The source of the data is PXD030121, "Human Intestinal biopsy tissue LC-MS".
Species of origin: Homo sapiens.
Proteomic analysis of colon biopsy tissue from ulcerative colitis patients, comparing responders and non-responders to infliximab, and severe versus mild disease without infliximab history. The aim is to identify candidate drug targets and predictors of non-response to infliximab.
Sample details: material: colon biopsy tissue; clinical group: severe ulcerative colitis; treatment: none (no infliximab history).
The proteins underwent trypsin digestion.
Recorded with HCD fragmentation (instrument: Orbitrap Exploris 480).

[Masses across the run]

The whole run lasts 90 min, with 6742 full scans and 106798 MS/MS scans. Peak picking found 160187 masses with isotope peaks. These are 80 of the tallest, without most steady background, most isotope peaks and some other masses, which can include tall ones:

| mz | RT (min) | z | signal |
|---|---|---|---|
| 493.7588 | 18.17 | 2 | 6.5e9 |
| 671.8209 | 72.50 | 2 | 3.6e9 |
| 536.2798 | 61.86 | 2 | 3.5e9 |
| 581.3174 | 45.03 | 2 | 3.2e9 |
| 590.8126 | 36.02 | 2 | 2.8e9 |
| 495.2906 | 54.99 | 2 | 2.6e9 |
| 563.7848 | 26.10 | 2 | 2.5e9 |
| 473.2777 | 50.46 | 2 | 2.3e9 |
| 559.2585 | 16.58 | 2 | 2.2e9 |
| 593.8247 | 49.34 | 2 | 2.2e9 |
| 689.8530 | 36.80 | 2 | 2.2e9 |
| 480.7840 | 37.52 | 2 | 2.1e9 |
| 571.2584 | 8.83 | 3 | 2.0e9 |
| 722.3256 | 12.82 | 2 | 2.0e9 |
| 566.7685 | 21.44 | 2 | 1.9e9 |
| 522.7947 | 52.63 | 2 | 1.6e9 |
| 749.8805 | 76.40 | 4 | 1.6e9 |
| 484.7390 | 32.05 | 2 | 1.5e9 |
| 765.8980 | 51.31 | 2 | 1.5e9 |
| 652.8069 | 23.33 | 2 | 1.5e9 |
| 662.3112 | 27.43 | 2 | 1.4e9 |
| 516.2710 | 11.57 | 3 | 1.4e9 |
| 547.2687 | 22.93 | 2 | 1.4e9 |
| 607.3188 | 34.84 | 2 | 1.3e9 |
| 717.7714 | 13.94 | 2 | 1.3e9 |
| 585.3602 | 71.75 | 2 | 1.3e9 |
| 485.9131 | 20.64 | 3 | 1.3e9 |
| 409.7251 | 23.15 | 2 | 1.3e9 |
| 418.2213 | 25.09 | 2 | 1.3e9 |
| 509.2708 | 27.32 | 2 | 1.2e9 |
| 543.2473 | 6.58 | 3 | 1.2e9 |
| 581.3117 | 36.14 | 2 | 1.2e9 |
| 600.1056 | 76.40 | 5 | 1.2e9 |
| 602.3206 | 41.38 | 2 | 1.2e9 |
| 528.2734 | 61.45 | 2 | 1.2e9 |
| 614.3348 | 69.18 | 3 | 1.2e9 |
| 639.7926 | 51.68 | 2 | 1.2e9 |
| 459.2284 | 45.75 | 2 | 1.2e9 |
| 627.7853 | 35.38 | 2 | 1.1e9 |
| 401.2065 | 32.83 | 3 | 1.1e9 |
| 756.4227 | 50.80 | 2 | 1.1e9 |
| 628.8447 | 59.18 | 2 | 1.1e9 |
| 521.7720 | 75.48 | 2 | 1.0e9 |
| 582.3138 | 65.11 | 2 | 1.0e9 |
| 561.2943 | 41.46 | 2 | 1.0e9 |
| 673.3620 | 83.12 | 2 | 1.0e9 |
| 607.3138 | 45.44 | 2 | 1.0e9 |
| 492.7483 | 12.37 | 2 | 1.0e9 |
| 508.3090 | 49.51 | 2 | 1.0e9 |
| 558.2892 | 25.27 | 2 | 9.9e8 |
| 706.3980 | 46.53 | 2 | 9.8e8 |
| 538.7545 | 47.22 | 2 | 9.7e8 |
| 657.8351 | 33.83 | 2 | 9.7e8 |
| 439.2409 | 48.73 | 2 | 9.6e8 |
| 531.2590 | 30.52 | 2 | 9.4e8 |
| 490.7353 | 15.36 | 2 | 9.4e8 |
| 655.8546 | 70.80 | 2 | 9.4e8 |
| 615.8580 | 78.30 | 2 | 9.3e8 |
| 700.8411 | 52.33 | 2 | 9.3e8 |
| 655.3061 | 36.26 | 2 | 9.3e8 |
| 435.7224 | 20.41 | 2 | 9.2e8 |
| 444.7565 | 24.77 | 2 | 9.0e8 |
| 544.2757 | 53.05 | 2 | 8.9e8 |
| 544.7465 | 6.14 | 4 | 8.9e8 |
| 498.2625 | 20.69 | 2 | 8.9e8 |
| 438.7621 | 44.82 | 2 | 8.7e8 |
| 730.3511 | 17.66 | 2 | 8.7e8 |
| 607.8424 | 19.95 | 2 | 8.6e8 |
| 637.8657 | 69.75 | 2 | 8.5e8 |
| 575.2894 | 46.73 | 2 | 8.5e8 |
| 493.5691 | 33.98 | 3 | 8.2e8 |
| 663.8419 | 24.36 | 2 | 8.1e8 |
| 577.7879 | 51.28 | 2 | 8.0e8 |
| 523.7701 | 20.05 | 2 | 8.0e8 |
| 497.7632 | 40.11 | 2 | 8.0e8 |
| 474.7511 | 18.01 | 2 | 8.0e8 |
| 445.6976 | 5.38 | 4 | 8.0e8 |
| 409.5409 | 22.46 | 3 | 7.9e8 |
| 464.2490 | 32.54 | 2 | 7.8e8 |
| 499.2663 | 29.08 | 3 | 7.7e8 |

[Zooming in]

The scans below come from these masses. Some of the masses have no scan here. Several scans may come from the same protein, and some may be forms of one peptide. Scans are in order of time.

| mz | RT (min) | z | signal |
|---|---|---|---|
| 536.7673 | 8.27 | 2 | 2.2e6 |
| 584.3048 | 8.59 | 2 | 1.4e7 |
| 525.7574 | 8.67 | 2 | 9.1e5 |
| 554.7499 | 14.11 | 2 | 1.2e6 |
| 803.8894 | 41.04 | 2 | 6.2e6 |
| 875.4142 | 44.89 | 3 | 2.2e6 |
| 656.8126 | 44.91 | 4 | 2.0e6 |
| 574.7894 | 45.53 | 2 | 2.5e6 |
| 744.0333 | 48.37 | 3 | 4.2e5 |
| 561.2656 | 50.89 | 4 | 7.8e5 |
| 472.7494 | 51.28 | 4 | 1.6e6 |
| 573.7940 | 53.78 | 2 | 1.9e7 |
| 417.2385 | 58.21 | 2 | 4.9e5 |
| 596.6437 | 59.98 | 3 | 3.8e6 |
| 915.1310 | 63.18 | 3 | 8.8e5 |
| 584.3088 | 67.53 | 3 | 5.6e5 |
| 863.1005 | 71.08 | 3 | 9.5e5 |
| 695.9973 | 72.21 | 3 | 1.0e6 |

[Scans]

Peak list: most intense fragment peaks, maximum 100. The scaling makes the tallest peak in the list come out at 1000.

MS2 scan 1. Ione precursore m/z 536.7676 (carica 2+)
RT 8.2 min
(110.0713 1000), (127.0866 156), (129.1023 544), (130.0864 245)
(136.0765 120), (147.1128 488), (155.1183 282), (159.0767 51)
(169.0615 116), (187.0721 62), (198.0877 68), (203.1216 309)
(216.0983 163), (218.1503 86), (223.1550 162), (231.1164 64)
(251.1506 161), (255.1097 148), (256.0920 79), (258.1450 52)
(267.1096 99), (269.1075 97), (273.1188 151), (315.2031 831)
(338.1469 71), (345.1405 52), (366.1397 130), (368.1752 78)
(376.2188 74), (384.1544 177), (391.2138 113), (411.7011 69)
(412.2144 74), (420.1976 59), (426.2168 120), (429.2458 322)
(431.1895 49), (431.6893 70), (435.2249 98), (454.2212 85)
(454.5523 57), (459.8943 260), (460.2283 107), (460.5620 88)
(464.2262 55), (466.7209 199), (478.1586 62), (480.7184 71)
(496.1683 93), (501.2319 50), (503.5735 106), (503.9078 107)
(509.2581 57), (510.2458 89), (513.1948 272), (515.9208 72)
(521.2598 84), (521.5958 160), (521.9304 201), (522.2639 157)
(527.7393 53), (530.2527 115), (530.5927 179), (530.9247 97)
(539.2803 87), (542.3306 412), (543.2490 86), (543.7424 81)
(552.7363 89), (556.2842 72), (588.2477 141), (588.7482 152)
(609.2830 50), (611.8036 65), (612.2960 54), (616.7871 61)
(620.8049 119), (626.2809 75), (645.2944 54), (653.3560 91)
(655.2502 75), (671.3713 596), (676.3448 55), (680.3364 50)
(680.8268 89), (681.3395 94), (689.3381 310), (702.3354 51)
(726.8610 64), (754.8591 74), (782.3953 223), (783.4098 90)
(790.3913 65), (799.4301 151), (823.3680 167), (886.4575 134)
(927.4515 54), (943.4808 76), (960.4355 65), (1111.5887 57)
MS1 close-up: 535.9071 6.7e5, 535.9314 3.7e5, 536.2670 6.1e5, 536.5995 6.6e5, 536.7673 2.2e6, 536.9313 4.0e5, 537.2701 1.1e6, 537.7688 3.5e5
Fragment assignments:
y1 +K: 147.1128
y2 +A: 218.1503
y3 +P: 315.2031
y4 +N: 429.2458
y5 +L: 542.3306
y6 +E: 671.3713
y7 +Q: 799.4301
y8 +S: 886.4575
y9 +G: 943.4808
b2 +EG: 187.0721
y1-18: 129.1023
y1-17: 130.0864
y4-17: 412.2144
y6-18: 653.3560
y7-18^2: 391.2138
y8-17^2: 435.2249
b2-18: 169.0615
b3-18: 256.0920
b4-18: 384.1544
b5-18: 513.1948
b6-18: 626.2809
a2: 159.0767
internal-GSQ-18: 255.1097
internal-GSQ: 273.1188
internal-SQE: 345.1405
Interpretation: EGSQELNPAK [secure]

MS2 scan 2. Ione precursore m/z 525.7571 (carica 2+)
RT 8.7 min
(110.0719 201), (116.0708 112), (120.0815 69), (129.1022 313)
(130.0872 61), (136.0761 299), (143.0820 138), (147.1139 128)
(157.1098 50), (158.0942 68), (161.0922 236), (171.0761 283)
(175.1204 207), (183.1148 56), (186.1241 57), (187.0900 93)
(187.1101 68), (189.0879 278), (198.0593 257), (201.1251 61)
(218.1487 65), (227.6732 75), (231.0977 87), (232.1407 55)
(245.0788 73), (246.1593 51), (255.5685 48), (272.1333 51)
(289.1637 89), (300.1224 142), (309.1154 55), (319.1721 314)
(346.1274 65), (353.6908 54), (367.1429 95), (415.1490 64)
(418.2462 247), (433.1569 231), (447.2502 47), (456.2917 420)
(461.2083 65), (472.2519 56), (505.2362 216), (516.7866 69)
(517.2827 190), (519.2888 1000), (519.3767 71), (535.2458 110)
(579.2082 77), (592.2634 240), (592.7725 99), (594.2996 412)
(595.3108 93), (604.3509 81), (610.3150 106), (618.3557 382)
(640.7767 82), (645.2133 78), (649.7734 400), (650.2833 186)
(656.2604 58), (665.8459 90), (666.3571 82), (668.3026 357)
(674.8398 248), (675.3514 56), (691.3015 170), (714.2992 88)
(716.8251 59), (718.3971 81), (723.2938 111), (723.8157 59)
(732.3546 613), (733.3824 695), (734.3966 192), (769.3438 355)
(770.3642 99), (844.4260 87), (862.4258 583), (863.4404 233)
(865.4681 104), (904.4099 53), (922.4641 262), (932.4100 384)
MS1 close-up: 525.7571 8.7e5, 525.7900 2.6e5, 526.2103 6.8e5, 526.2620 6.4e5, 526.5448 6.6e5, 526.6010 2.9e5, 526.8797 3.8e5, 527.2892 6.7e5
Fragment assignments:
y1 +R: 175.1204
y2 +G: 232.1407
y3 +S: 319.1721
y4 +V: 418.2462
y5 +T: 519.2888
y6 +V: 618.3557
y7 +D: 733.3824
y8 +E: 862.4258
b2 +ST: 189.0879
b4 +ED: 433.1569
b7 +VTV: 732.3546
y1-18: 157.1098
y1-17: 158.0942
y8-18: 844.4260
b2-18: 171.0761
b3-18: 300.1224
b4-18: 415.1490
a2: 161.0922
internal-TED: 346.1274
Interpretation: STEDVTVSGR [secure]

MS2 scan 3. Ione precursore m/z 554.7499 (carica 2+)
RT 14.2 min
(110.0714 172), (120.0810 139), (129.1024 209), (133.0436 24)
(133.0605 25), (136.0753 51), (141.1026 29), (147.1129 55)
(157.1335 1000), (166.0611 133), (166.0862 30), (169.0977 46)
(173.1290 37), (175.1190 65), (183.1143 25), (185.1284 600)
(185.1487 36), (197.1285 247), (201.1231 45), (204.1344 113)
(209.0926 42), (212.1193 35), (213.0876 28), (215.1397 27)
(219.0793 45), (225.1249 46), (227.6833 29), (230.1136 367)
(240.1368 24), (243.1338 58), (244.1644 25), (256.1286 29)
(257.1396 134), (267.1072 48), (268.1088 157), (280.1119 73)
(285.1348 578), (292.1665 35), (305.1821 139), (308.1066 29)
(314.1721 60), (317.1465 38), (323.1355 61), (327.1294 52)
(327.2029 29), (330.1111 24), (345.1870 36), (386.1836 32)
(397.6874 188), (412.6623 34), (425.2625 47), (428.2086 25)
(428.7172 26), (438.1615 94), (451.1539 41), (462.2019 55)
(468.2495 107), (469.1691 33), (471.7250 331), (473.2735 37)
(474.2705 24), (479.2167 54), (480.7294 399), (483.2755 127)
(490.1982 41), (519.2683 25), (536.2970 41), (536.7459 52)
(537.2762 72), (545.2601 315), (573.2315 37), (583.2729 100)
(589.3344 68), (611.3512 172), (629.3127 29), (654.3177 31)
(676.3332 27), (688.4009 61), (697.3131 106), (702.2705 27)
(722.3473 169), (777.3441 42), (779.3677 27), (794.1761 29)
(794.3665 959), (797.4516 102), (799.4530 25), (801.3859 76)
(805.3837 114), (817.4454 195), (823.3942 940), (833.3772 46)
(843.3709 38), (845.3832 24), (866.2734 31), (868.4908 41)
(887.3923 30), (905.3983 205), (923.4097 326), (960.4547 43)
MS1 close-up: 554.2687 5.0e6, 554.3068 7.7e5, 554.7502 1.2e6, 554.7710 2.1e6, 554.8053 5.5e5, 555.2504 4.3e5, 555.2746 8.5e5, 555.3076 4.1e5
Fragment assignments: none
Interpretation: unassigned
Several fragments fit a peptide of similar m/z: AIEPNDYTGK (2+, m/z 554.27): y1 147.1129, b2 185.1284, y2 204.1344, y3 305.1821, b3 314.1721, y5 583.2729, y6 697.3131, y7 794.3665, y8 923.4097

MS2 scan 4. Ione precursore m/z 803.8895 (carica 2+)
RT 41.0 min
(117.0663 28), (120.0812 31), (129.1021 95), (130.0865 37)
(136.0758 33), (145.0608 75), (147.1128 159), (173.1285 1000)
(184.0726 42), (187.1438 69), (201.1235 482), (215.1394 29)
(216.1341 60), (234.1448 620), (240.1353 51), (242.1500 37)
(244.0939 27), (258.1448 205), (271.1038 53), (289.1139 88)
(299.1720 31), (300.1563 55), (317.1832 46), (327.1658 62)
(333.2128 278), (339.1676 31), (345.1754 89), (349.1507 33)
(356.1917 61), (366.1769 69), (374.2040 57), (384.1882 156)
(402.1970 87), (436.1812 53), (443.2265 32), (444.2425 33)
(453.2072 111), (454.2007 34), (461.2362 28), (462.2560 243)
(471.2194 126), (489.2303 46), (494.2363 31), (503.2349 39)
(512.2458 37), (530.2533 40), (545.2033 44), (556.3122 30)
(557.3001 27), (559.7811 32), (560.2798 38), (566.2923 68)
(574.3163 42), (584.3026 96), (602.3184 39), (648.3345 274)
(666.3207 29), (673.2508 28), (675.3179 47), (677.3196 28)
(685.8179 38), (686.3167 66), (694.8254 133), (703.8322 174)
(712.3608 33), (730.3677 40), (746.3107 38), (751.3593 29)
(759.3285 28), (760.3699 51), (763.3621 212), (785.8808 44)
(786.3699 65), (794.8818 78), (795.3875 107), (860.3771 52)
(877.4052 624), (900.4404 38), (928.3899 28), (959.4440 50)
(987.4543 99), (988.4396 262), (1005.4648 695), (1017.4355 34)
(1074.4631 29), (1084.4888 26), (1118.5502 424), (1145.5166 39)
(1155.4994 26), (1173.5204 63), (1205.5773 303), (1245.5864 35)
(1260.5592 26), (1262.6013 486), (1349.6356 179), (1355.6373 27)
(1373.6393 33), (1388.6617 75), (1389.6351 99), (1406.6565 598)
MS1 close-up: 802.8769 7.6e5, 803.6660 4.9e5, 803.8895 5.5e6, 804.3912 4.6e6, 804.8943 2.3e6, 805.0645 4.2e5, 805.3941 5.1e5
Fragment assignments:
y1 +K: 147.1128
y2 +S: 234.1448
y3 +V: 333.2128
y4 +E: 462.2560
y5 +W: 648.3345
y6 +D: 763.3621
y7 +N: 877.4052
y8 +Q: 1005.4648
y8^2: 503.2349
y9 +L: 1118.5502
y9^2: 559.7811
y10 +S: 1205.5773
y11 +G: 1262.6013
y12 +S: 1349.6356
y12^2: 675.3179
y13 +G: 1406.6565
y13^2: 703.8322
y14^2 +L: 760.3699
b2 +SL: 201.1235
b3 +G: 258.1448
b4 +S: 345.1754
b5 +G: 402.1970
b6 +S: 489.2303
b7 +L: 602.3184
b8 +Q: 730.3677
b10 +ND: 959.4440
b11 +W: 1145.5166
b13 +EV: 1373.6393
y1-18: 129.1021
y1-17: 130.0865
y2-18: 216.1341
y4-18: 444.2425
y7-17: 860.3771
y8-18: 987.4543
y8-17: 988.4396
y12-18^2: 666.3207
y13-17: 1389.6351
y13-18^2: 694.8254
b3-18: 240.1353
b4-18: 327.1658
b5-18: 384.1882
b6-18: 471.2194
b7-18: 584.3026
b8-18: 712.3608
a2: 173.1285
a4: 317.1832
a5: 374.2040
a6: 461.2362
a7: 574.3163
precursor-18^2: 794.8818
internal-GS-28: 117.0663
internal-GS: 145.0608
internal-LQ: 242.1500
internal-GSGS: 289.1139
internal-LQN: 356.1917
internal-SLQN: 443.2265
internal-NDWE: 545.2033
y9^2 iso1: 560.2798
precursor-18^2 iso1: 795.3875
Interpretation: SLGSGSLQNDWEVSK [secure]

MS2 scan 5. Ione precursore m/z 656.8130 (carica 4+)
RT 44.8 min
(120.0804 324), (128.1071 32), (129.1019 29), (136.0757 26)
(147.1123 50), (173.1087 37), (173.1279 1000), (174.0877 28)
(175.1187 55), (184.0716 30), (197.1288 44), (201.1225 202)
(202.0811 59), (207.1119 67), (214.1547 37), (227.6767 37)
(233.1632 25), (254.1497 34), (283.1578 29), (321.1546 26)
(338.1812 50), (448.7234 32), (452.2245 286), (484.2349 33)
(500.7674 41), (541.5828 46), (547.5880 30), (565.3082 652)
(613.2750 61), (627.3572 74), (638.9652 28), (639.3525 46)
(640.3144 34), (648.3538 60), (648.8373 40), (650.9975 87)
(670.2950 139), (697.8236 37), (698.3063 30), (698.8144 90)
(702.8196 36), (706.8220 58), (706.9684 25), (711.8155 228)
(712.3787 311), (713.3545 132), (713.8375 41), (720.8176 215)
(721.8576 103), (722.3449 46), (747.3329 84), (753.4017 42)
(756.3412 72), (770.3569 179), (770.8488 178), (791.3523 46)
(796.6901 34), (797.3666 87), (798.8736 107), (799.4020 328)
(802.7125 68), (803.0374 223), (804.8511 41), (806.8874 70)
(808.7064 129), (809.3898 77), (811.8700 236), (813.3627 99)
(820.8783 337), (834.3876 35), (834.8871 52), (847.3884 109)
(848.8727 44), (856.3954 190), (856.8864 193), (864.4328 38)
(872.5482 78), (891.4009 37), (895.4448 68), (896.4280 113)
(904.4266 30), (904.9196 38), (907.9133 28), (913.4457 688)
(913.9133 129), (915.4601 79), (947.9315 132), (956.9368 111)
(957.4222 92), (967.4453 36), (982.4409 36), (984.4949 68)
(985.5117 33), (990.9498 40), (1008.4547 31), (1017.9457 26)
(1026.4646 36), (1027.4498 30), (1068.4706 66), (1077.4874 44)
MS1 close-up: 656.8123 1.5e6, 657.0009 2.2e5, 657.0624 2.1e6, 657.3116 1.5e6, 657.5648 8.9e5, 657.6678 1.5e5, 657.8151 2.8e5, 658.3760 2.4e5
Fragment assignments:
y1 +R: 175.1187
y2 +Y: 338.1812
y3 +N: 452.2245
y4 +L: 565.3082
y4^2: 283.1578
y5 +F: 712.3787
y6 +S: 799.4020
y7 +N: 913.4457
y8 +A: 984.4949
y16^2: 990.9498
y17^2 +A: 1026.4646
y21^3: 808.7064
b2 +SI: 201.1225
b9^2: 448.7234
b14^2: 770.3569
b15^2 +T: 820.8783
b15^3: 547.5880
b16^2 +A: 856.3954
b18^2 +NS: 956.9368
y2-17: 321.1546
y7-18: 895.4448
y7-17: 896.4280
y8-17: 967.4453
y8-17^2: 484.2349
y12-17^2: 720.8176
y15-17^2: 913.9133
y16-17^2: 982.4409
y17-17^2: 1017.9457
y18-17^2: 1068.4706
b15-18^2: 811.8700
b16-18^2: 847.3884
b17-18^2: 904.4266
b17-17^2: 904.9196
b18-18^2: 947.9315
a2: 173.1279
internal-NS-28: 174.0877
internal-NS-18: 184.0716
internal-NS: 202.0811
F immonium: 120.0804
Y immonium: 136.0757
Interpretation: SIGTLTAHDRDEENTANSFLNYR [secure]

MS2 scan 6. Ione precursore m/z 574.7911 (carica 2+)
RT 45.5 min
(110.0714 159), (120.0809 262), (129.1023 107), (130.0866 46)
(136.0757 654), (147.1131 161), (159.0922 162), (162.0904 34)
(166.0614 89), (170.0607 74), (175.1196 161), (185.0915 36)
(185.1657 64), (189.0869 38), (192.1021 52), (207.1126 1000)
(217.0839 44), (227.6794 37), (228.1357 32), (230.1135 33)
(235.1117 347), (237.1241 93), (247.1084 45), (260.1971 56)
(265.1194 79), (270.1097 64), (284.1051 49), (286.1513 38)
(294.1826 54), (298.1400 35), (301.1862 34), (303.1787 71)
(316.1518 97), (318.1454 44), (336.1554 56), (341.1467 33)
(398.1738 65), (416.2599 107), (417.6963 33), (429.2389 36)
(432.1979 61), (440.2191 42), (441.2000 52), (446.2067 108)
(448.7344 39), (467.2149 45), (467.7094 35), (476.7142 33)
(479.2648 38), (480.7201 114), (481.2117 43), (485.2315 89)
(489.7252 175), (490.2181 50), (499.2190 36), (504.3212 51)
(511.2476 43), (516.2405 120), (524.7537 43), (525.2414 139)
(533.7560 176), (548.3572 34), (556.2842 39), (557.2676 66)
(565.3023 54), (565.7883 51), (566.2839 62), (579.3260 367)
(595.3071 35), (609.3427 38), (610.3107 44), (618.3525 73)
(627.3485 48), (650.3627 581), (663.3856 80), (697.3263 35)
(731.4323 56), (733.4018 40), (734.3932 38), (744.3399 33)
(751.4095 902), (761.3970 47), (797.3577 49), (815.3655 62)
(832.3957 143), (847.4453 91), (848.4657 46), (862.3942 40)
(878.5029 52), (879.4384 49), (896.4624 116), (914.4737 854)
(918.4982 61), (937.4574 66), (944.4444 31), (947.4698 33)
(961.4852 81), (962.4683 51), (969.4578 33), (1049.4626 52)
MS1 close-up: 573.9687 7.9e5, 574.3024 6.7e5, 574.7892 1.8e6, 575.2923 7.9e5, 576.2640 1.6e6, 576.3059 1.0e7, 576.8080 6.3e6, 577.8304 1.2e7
Fragment assignments:
y1 +R: 175.1196
y2 +Q: 303.1787
y3 +L: 416.2599
y4 +Y: 579.3260
y5 +A: 650.3627
y6 +T: 751.4095
y7 +Y: 914.4737
b2 +SF: 235.1117
b3 +Y: 398.1738
b4 +T: 499.2190
y2-17: 286.1513
y6-18: 733.4018
y6-17: 734.3932
y7-18: 896.4624
y7-18^2: 448.7344
b4-18: 481.2117
a2: 207.1126
precursor-18^2: 565.7883
precursor-17^2: 566.2839
internal-YT-28: 237.1241
internal-YT-18: 247.1084
internal-YT: 265.1194
internal-YTA-18: 318.1454
internal-YTA: 336.1554
F immonium: 120.0809
Y immonium: 136.0757
Interpretation: SFYTAYLQR [secure]

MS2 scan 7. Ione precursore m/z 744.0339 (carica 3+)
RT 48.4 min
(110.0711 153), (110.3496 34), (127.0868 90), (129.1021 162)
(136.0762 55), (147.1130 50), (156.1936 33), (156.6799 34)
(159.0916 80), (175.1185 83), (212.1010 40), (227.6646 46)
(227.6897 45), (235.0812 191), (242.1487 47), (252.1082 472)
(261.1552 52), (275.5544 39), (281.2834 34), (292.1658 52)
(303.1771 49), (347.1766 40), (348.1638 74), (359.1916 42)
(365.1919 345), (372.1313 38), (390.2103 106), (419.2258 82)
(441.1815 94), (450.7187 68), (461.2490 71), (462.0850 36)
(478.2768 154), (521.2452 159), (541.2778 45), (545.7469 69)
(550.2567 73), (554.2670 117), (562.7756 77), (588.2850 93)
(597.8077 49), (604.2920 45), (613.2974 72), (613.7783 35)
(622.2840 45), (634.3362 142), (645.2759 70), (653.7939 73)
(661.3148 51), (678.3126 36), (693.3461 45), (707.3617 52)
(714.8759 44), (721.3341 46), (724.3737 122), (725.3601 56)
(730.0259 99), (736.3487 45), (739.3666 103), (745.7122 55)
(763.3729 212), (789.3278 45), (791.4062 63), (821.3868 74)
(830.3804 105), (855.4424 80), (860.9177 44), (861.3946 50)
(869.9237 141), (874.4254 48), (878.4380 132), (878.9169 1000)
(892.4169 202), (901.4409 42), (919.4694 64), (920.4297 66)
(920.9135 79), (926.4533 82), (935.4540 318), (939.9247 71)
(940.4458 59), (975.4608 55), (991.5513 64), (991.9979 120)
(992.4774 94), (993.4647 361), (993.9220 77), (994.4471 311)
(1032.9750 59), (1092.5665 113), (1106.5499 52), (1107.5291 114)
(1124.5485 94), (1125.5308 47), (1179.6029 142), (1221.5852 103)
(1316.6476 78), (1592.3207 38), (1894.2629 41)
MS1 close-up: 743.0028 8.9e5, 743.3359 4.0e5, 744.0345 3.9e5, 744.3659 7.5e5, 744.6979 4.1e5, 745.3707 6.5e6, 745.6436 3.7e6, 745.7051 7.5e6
Fragment assignments:
y1 +R: 175.1185
y3 +GA: 303.1771
y4 +S: 390.2103
y5 +M: 521.2452
y6 +I: 634.3362
y7 +E: 763.3729
y8 +E: 892.4169
y9 +T: 993.4647
y10 +I: 1106.5499
y11 +D: 1221.5852
y13^2 +GK[Carbamyl]: 725.3601
b6: 724.3737
b10: 1124.5485
b10^2: 562.7756
y9-18: 975.4608
b2-17^2: 127.0868
b8-17: 821.3868
b9-17: 992.4774
b10-17: 1107.5291
b10-17^2: 554.2670
Interpretation: IRDPNQGGK[Carbamyl]DITEEIMSGAR [probable]

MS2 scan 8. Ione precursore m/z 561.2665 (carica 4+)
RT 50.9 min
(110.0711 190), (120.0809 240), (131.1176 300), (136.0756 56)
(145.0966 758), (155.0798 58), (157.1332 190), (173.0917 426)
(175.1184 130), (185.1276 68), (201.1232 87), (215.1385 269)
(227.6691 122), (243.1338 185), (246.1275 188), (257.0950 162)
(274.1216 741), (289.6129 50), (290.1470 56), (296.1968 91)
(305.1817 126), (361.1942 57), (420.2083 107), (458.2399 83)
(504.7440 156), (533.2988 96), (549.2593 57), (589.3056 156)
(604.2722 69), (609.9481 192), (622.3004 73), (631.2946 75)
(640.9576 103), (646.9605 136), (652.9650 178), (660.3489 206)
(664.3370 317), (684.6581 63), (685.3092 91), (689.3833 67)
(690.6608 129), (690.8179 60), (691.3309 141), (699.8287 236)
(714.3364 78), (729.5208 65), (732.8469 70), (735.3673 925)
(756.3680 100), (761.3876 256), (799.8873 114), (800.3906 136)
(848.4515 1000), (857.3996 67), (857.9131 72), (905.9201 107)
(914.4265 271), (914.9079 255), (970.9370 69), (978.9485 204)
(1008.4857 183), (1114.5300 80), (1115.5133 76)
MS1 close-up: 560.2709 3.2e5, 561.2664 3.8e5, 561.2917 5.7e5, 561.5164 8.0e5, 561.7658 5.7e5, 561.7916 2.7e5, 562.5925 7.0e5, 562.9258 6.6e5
Fragment assignments:
y1 +R: 175.1184
y2 +D: 290.1470
y4 +LW: 589.3056
y5 +A: 660.3489
y6 +T: 761.3876
y9 +SEH: 1114.5300
y10^2 +F: 631.2946
y11^2 +H: 699.8287
y12^2 +L: 756.3680
y13^2 +S: 799.8873
y14^2 +D: 857.3996
y15^2 +N: 914.4265
y15^3: 609.9481
y16^2 +E: 978.9485
y16^3: 652.9650
y17^3 +L: 690.6608
y18^3 +A: 714.3364
b2 +TA: 173.0917
y9-17^2: 549.2593
y10-18^2: 622.3004
y11-18^2: 690.8179
y11-17^2: 691.3309
y15-17^2: 905.9201
b2-18: 155.0798
a2: 145.0966
internal-AL-28: 157.1332
internal-AL: 185.1276
internal-SL: 201.1232
internal-LE-28: 215.1385
internal-LE: 243.1338
H immonium: 110.0711
F immonium: 120.0809
y13^2 iso1: 800.3906
Interpretation: TALENDSLHFSEHTALWDR [secure]

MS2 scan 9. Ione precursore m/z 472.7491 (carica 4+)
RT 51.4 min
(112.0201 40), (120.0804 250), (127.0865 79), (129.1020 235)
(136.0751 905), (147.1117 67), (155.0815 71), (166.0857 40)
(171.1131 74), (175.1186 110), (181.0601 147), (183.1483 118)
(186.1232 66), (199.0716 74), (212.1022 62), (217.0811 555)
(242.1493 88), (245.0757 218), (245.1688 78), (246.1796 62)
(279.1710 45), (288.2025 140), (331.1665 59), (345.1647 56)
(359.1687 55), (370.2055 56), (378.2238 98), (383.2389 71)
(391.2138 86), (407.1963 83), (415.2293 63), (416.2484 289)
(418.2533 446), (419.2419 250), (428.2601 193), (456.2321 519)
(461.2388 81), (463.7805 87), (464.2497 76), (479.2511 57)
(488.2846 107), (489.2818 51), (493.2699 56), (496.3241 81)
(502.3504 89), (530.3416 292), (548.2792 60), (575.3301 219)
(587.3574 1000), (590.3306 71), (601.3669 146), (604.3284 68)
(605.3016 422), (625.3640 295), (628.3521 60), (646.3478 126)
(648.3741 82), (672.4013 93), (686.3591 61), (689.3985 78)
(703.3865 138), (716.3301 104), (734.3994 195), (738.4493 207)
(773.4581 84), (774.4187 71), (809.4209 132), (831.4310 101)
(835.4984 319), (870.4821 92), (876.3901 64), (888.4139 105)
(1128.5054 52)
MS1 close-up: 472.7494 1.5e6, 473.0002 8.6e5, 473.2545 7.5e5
Fragment assignments:
y1 +K: 147.1117
y2 +V: 246.1796
y3 +H: 383.2389
y4 +I: 496.3241
y5 +E: 625.3640
y6 +L: 738.4493
y7 +P: 835.4984
y7^2: 418.2533
y7^3: 279.1710
y11^2: 648.3741
b2 +DE: 245.0757
b14^3: 548.2792
y1-18: 129.1020
a2: 217.0811
internal-PLSY: 461.2388
internal-PLEIH: 590.3306
internal-PLEIHV: 689.3985
Y immonium: 136.0751
Interpretation: DEYGKPLSYPLEIHVK [secure]

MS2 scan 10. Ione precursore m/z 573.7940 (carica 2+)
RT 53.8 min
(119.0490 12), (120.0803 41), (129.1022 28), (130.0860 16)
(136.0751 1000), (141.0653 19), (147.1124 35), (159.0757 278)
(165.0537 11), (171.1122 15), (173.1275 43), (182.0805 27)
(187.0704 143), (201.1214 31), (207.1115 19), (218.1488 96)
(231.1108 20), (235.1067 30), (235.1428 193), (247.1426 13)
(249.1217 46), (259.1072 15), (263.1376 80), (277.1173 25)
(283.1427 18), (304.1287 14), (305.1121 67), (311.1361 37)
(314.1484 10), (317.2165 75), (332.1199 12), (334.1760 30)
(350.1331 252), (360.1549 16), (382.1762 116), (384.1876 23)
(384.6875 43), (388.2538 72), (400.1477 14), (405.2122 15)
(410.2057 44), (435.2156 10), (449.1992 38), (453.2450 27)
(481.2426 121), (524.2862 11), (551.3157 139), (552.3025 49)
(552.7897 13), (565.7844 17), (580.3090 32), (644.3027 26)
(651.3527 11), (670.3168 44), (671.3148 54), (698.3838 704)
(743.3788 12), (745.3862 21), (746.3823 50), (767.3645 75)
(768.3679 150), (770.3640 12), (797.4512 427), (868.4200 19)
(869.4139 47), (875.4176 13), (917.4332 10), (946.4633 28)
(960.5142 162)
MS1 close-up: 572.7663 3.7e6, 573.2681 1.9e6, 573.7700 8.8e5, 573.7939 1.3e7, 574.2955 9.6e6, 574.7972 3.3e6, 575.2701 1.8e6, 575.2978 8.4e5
Fragment assignments:
y1 +K: 147.1124
y2 +A: 218.1488
y3 +V: 317.2165
y4 +A: 388.2538
y5 +Y: 551.3157
y6 +F: 698.3838
y7 +V: 797.4512
y8 +Y: 960.5142
b2 +DA: 187.0704
b3 +Y: 350.1331
b4 +V: 449.1992
y1-18: 129.1022
y1-17: 130.0860
y2-17: 201.1214
b3-18: 332.1199
a2: 159.0757
internal-AV: 171.1122
internal-AY-28: 207.1115
internal-AY: 235.1067
internal-YV-28: 235.1428
internal-VF: 247.1426
internal-YV: 263.1376
internal-FY-28: 283.1427
internal-FY: 311.1361
internal-AYV: 334.1760
internal-FYA: 382.1762
internal-YAVA: 405.2122
internal-YVF: 410.2057
internal-AYVF: 481.2426
F immonium: 120.0803
Y immonium: 136.0751
Interpretation: DAYVFYAVAK [secure]

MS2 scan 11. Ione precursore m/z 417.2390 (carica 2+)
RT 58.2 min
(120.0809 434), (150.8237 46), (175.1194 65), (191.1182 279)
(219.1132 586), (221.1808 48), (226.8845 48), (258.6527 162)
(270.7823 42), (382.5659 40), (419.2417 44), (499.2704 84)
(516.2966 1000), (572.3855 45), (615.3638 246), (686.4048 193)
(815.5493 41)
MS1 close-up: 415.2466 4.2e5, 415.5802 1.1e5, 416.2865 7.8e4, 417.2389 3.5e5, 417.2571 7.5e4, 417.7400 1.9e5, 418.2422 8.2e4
Fragment assignments:
y1 +R: 175.1194
y3 +ML: 419.2417
y4 +P: 516.2966
y4^2: 258.6527
y5 +V: 615.3638
y6 +A: 686.4048
b2 +FA: 219.1132
y4-17: 499.2704
a2: 191.1182
F immonium: 120.0809
Interpretation: FAVPMLR [secure]

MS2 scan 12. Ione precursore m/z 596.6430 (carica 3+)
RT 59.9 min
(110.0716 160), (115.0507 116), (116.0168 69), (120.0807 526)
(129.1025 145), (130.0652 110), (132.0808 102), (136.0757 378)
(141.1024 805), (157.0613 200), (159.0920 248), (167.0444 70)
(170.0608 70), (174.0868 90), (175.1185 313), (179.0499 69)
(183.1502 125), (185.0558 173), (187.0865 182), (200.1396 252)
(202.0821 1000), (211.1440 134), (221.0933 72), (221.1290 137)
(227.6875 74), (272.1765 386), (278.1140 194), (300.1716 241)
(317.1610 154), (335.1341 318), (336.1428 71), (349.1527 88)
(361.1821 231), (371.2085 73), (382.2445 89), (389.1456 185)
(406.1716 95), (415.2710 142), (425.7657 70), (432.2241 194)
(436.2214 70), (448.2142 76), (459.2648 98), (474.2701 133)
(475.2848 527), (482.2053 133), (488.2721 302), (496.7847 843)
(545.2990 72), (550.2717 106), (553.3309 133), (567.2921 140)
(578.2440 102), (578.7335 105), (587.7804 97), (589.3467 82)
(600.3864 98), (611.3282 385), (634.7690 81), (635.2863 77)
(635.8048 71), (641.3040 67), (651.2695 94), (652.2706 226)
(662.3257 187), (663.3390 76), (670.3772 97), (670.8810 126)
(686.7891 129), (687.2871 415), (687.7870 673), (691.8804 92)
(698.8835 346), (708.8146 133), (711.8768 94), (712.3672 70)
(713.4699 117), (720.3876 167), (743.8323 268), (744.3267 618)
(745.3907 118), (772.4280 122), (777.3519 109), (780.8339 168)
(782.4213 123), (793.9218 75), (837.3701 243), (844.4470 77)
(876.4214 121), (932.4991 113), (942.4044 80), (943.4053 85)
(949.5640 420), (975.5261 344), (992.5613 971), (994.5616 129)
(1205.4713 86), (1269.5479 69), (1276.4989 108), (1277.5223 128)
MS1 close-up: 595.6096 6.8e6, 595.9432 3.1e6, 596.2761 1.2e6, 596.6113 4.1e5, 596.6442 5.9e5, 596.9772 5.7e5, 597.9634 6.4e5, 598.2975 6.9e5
Fragment assignments:
y1 +R: 175.1185
y3 +AD: 361.1821
y4 +L: 474.2701
y5 +H: 611.3282
y6 +K[Carbamyl]: 782.4213
y8 +PL: 992.5613
y8^2: 496.7847
y9^2 +I: 553.3309
y11^2 +YN: 691.8804
y12^2 +G: 720.3876
y13^2 +F: 793.9218
b2 +SN: 202.0821
b3 +F: 349.1527
b4 +G: 406.1716
y8-17: 975.5261
y8-17^2: 488.2721
y12-17^2: 711.8768
b2-17: 185.0558
b4-17: 389.1456
a2: 174.0868
internal-GYN: 335.1341
internal-PLK[Carbamyl]: 382.2445
internal-NFGY: 482.2053
H immonium: 110.0716
F immonium: 120.0807
Y immonium: 136.0757
Interpretation: SNFGYNIPLK[Carbamyl]HLADR [probable]

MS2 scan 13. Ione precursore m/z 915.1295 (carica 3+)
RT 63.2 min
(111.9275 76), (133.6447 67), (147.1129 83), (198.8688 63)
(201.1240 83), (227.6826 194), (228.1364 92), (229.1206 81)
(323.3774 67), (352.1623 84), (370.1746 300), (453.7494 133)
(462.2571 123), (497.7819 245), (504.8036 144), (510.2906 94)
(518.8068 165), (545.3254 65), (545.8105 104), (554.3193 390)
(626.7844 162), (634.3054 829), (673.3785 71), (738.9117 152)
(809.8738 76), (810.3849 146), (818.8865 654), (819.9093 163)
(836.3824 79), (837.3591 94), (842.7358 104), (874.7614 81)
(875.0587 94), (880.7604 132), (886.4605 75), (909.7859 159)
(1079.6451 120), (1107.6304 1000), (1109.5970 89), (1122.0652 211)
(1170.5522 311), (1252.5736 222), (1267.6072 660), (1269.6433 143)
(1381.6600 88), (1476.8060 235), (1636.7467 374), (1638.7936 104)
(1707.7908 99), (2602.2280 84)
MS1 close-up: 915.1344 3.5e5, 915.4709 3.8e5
Fragment assignments:
y1 +K: 147.1129
y10: 1170.5522
y11 +P: 1267.6072
y11^2: 634.3054
y12 +N: 1381.6600
y15 +PGT: 1636.7467
y15^2: 818.8865
y16 +A: 1707.7908
b8^2: 462.2571
b9^2 +L: 518.8068
b10 +A: 1107.6304
b10^2: 554.3193
b14: 1476.8060
b14^2: 738.9117
y15-18^2: 809.8738
y15-17^2: 810.3849
b8-17^2: 453.7494
b9-17^2: 510.2906
b10-17^2: 545.8105
internal-DL-28: 201.1240
internal-NL: 228.1364
internal-DL: 229.1206
internal-PGTN: 370.1746
Interpretation: RKPADLQNLAPGTNPPFMTFDGEVK [probable]

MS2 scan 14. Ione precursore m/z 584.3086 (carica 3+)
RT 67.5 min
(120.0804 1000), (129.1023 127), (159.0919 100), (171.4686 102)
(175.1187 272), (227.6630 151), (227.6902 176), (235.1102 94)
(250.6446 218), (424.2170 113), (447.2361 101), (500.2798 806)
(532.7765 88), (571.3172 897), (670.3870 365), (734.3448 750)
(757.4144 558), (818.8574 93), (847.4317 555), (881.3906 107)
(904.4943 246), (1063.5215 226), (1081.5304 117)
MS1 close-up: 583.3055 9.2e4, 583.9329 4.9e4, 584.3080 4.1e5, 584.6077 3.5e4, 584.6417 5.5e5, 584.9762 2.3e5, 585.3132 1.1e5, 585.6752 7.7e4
Fragment assignments:
y1 +R: 175.1187
y4 +PLD: 500.2798
y4^2: 250.6446
y5 +A: 571.3172
y6 +V: 670.3870
y7 +S: 757.4144
y8 +F: 904.4943
b4: 447.2361
b7 +TGE: 734.3448
b8 +I: 847.4317
b8^2: 424.2170
b10 +FS: 1081.5304
b10-18: 1063.5215
F immonium: 120.0804
Interpretation: ID[Dehydrated]HVTGEIFSVAPLDR [uncertain]; or IDHVT[Dehydrated]GEIFSVAPLDR [outside chance]; or IDHVTGE[Dehydrated]IFSVAPLDR [outside chance]

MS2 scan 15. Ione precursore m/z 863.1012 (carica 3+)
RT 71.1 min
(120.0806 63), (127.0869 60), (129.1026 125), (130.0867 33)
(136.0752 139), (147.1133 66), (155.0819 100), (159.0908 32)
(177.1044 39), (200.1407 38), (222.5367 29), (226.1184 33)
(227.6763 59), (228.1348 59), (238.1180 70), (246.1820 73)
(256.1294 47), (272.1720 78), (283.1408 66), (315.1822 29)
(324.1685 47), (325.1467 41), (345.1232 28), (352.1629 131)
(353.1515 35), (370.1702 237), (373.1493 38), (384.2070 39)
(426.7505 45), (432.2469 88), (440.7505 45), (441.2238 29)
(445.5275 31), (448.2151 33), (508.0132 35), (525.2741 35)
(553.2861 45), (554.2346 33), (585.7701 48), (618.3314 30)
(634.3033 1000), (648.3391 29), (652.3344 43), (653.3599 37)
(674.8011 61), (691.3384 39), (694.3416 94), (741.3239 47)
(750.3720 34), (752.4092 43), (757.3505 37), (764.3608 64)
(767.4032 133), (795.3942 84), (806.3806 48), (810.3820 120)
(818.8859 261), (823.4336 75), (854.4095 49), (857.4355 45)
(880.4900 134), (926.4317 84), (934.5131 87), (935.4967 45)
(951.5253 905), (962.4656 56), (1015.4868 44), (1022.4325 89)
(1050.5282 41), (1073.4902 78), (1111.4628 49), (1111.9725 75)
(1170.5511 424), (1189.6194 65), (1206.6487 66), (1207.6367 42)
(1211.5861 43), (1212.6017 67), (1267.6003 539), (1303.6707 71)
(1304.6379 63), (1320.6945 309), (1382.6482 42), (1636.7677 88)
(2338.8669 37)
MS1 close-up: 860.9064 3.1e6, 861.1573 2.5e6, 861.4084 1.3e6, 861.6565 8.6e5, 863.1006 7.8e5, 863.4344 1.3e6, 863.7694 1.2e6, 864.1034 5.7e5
Compared with scan 13, the neutral mass is about 156.08 Da lighter. Recurring here: that scan's y1, y10, y11, y11^2, y15 and y15^2. Moved by the same mass, divided by the ion's charge: that scan's b8^2 to 384.2070 (b7^2 here), b10 to 951.5253 (b9 here), b14 to 1320.6945 (b13 here).
Fragment assignments:
y1 +K: 147.1133
y2 +V: 246.1820
y4 +GE: 432.2469
y6 +FD: 694.3416
y7 +T: 795.3942
y8 +M: 926.4317
y9 +F: 1073.4902
y10 +P: 1170.5511
y10^2: 585.7701
y11 +P: 1267.6003
y11^2: 634.3033
y12^2 +N: 691.3384
y15 +PGT: 1636.7677
y15^2: 818.8859
y16^2 +A: 854.4095
b6: 653.3599
b7 +N: 767.4032
b7^2: 384.2070
b8 +L: 880.4900
b8^2: 440.7505
b9 +A: 951.5253
b12 +PGT: 1206.6487
b13 +N: 1320.6945
y1-18: 129.1026
y1-17: 130.0867
y15-17^2: 810.3820
b7-17: 750.3720
b9-17: 934.5131
b12-17: 1189.6194
b13-17: 1303.6707
b13-17^2: 652.3344
b23-17^2: 1212.6017
precursor-17^3: 857.4355
internal-PG-28: 127.0869
internal-PG: 155.0819
internal-NL-28: 200.1407
internal-APG: 226.1184
internal-NL: 228.1348
internal-PGT-18: 238.1180
internal-PGT: 256.1294
internal-PGTN: 370.1702
F immonium: 120.0806
Interpretation: KPADLQNLAPGTNPPFMTFDGEVK [secure]

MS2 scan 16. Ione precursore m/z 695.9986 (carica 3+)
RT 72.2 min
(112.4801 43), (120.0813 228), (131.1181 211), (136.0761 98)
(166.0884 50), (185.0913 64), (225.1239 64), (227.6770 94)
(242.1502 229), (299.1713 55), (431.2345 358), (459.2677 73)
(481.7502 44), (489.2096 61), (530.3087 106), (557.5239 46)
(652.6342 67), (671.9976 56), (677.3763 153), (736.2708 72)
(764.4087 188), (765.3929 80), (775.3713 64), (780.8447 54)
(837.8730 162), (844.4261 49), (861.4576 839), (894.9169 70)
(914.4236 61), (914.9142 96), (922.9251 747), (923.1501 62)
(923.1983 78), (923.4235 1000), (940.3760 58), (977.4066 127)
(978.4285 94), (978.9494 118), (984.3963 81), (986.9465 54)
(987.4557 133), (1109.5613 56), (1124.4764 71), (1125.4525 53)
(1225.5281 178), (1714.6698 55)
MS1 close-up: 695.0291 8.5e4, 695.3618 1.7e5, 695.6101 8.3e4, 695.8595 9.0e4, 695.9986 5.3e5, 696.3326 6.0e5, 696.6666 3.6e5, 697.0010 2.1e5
Fragment assignments:
y4: 459.2677
y5 +A: 530.3087
y6 +F: 677.3763
y7 +S: 764.4087
y8 +P: 861.4576
y8^2: 431.2345
y9^2 +T: 481.7502
y10 +F: 1109.5613
y14^2: 780.8447
y15^2 +N: 837.8730
y17^2 +GI: 922.9251
y18^2 +Q: 986.9465
b2 +LQ: 242.1502
b3 +G: 299.1713
b9: 977.4066
b10 +F: 1124.4764
b11 +T: 1225.5281
y8-17: 844.4261
y17-17^2: 914.4236
y18-17^2: 978.4285
b2-17: 225.1239
internal-PS: 185.0913
F immonium: 120.0813
y17^2 iso1: 923.4235
Interpretation: LQGINC[Carbamidomethyl]GPDFTPSFANLGR with a sodium ion in place of a proton (+21.982 Da); the site is not settled [probable]

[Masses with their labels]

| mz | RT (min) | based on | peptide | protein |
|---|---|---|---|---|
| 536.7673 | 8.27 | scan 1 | EGSQELNPAK | CDH17 |
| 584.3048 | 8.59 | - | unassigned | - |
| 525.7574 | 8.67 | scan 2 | STEDVTVSGR | CLIC6 |
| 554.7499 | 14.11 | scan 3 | unassigned | - |
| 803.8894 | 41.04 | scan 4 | SLGSGSLQNDWEVSK | CDH17 |
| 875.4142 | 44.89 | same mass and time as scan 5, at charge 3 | SIGTLTAHDRDEENTANSFLNYR | CDH17 |
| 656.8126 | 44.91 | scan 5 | SIGTLTAHDRDEENTANSFLNYR | CDH17 |
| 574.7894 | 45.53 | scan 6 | SFYTAYLQR | QSOX1 |
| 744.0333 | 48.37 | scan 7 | IRDPNQGGK[Carbamyl]DITEEIMSGAR | EIF4G1 |
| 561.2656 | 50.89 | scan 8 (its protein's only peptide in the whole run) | TALENDSLHFSEHTALWDR | PRKACB (rests on one peptide) |
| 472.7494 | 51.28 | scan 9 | DEYGKPLSYPLEIHVK | CDH17 |
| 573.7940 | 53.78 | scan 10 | DAYVFYAVAK | CDH17 |
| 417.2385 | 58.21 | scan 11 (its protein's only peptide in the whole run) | FAVPMLR | CHST12 (rests on one peptide) |
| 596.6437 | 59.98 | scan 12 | SNFGYNIPLK[Carbamyl]HLADR | PSMA3 |
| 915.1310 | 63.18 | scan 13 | RKPADLQNLAPGTNPPFMTFDGEVK | CLIC6 |
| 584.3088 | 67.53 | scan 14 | ID[Dehydrated]HVTGEIFSVAPLDR (site uncertain) | CDH17 |
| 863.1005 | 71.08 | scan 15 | KPADLQNLAPGTNPPFMTFDGEVK | CLIC6 |
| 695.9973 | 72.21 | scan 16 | LQGINC[Carbamidomethyl]GPDFTPSFANLGR, carrying a sodium ion in place of a proton (+21.982 Da) at an undetermined site | EIF4G1 |

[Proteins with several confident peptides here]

- Scans 1, 4, 5, 9, 10 and 14: 6 peptides of Cadherin-17 (CDH17, Q12864). These scans cover residues 194-203, 304-329, 358-380, 612-627 and 706-720 of its 832 residues.
- Scans 2, 13 and 15: 3 peptides of Chloride intracellular channel protein 6 (CLIC6, Q96NY7). These scans cover residues 513-537 and 619-628 of its 704 residues.
- Scans 7 and 16: 2 peptides of Eukaryotic translation initiation factor 4 gamma 1 (EIF4G1, Q04637). These scans cover residues 182-201 and 657-675 of its 1599 residues.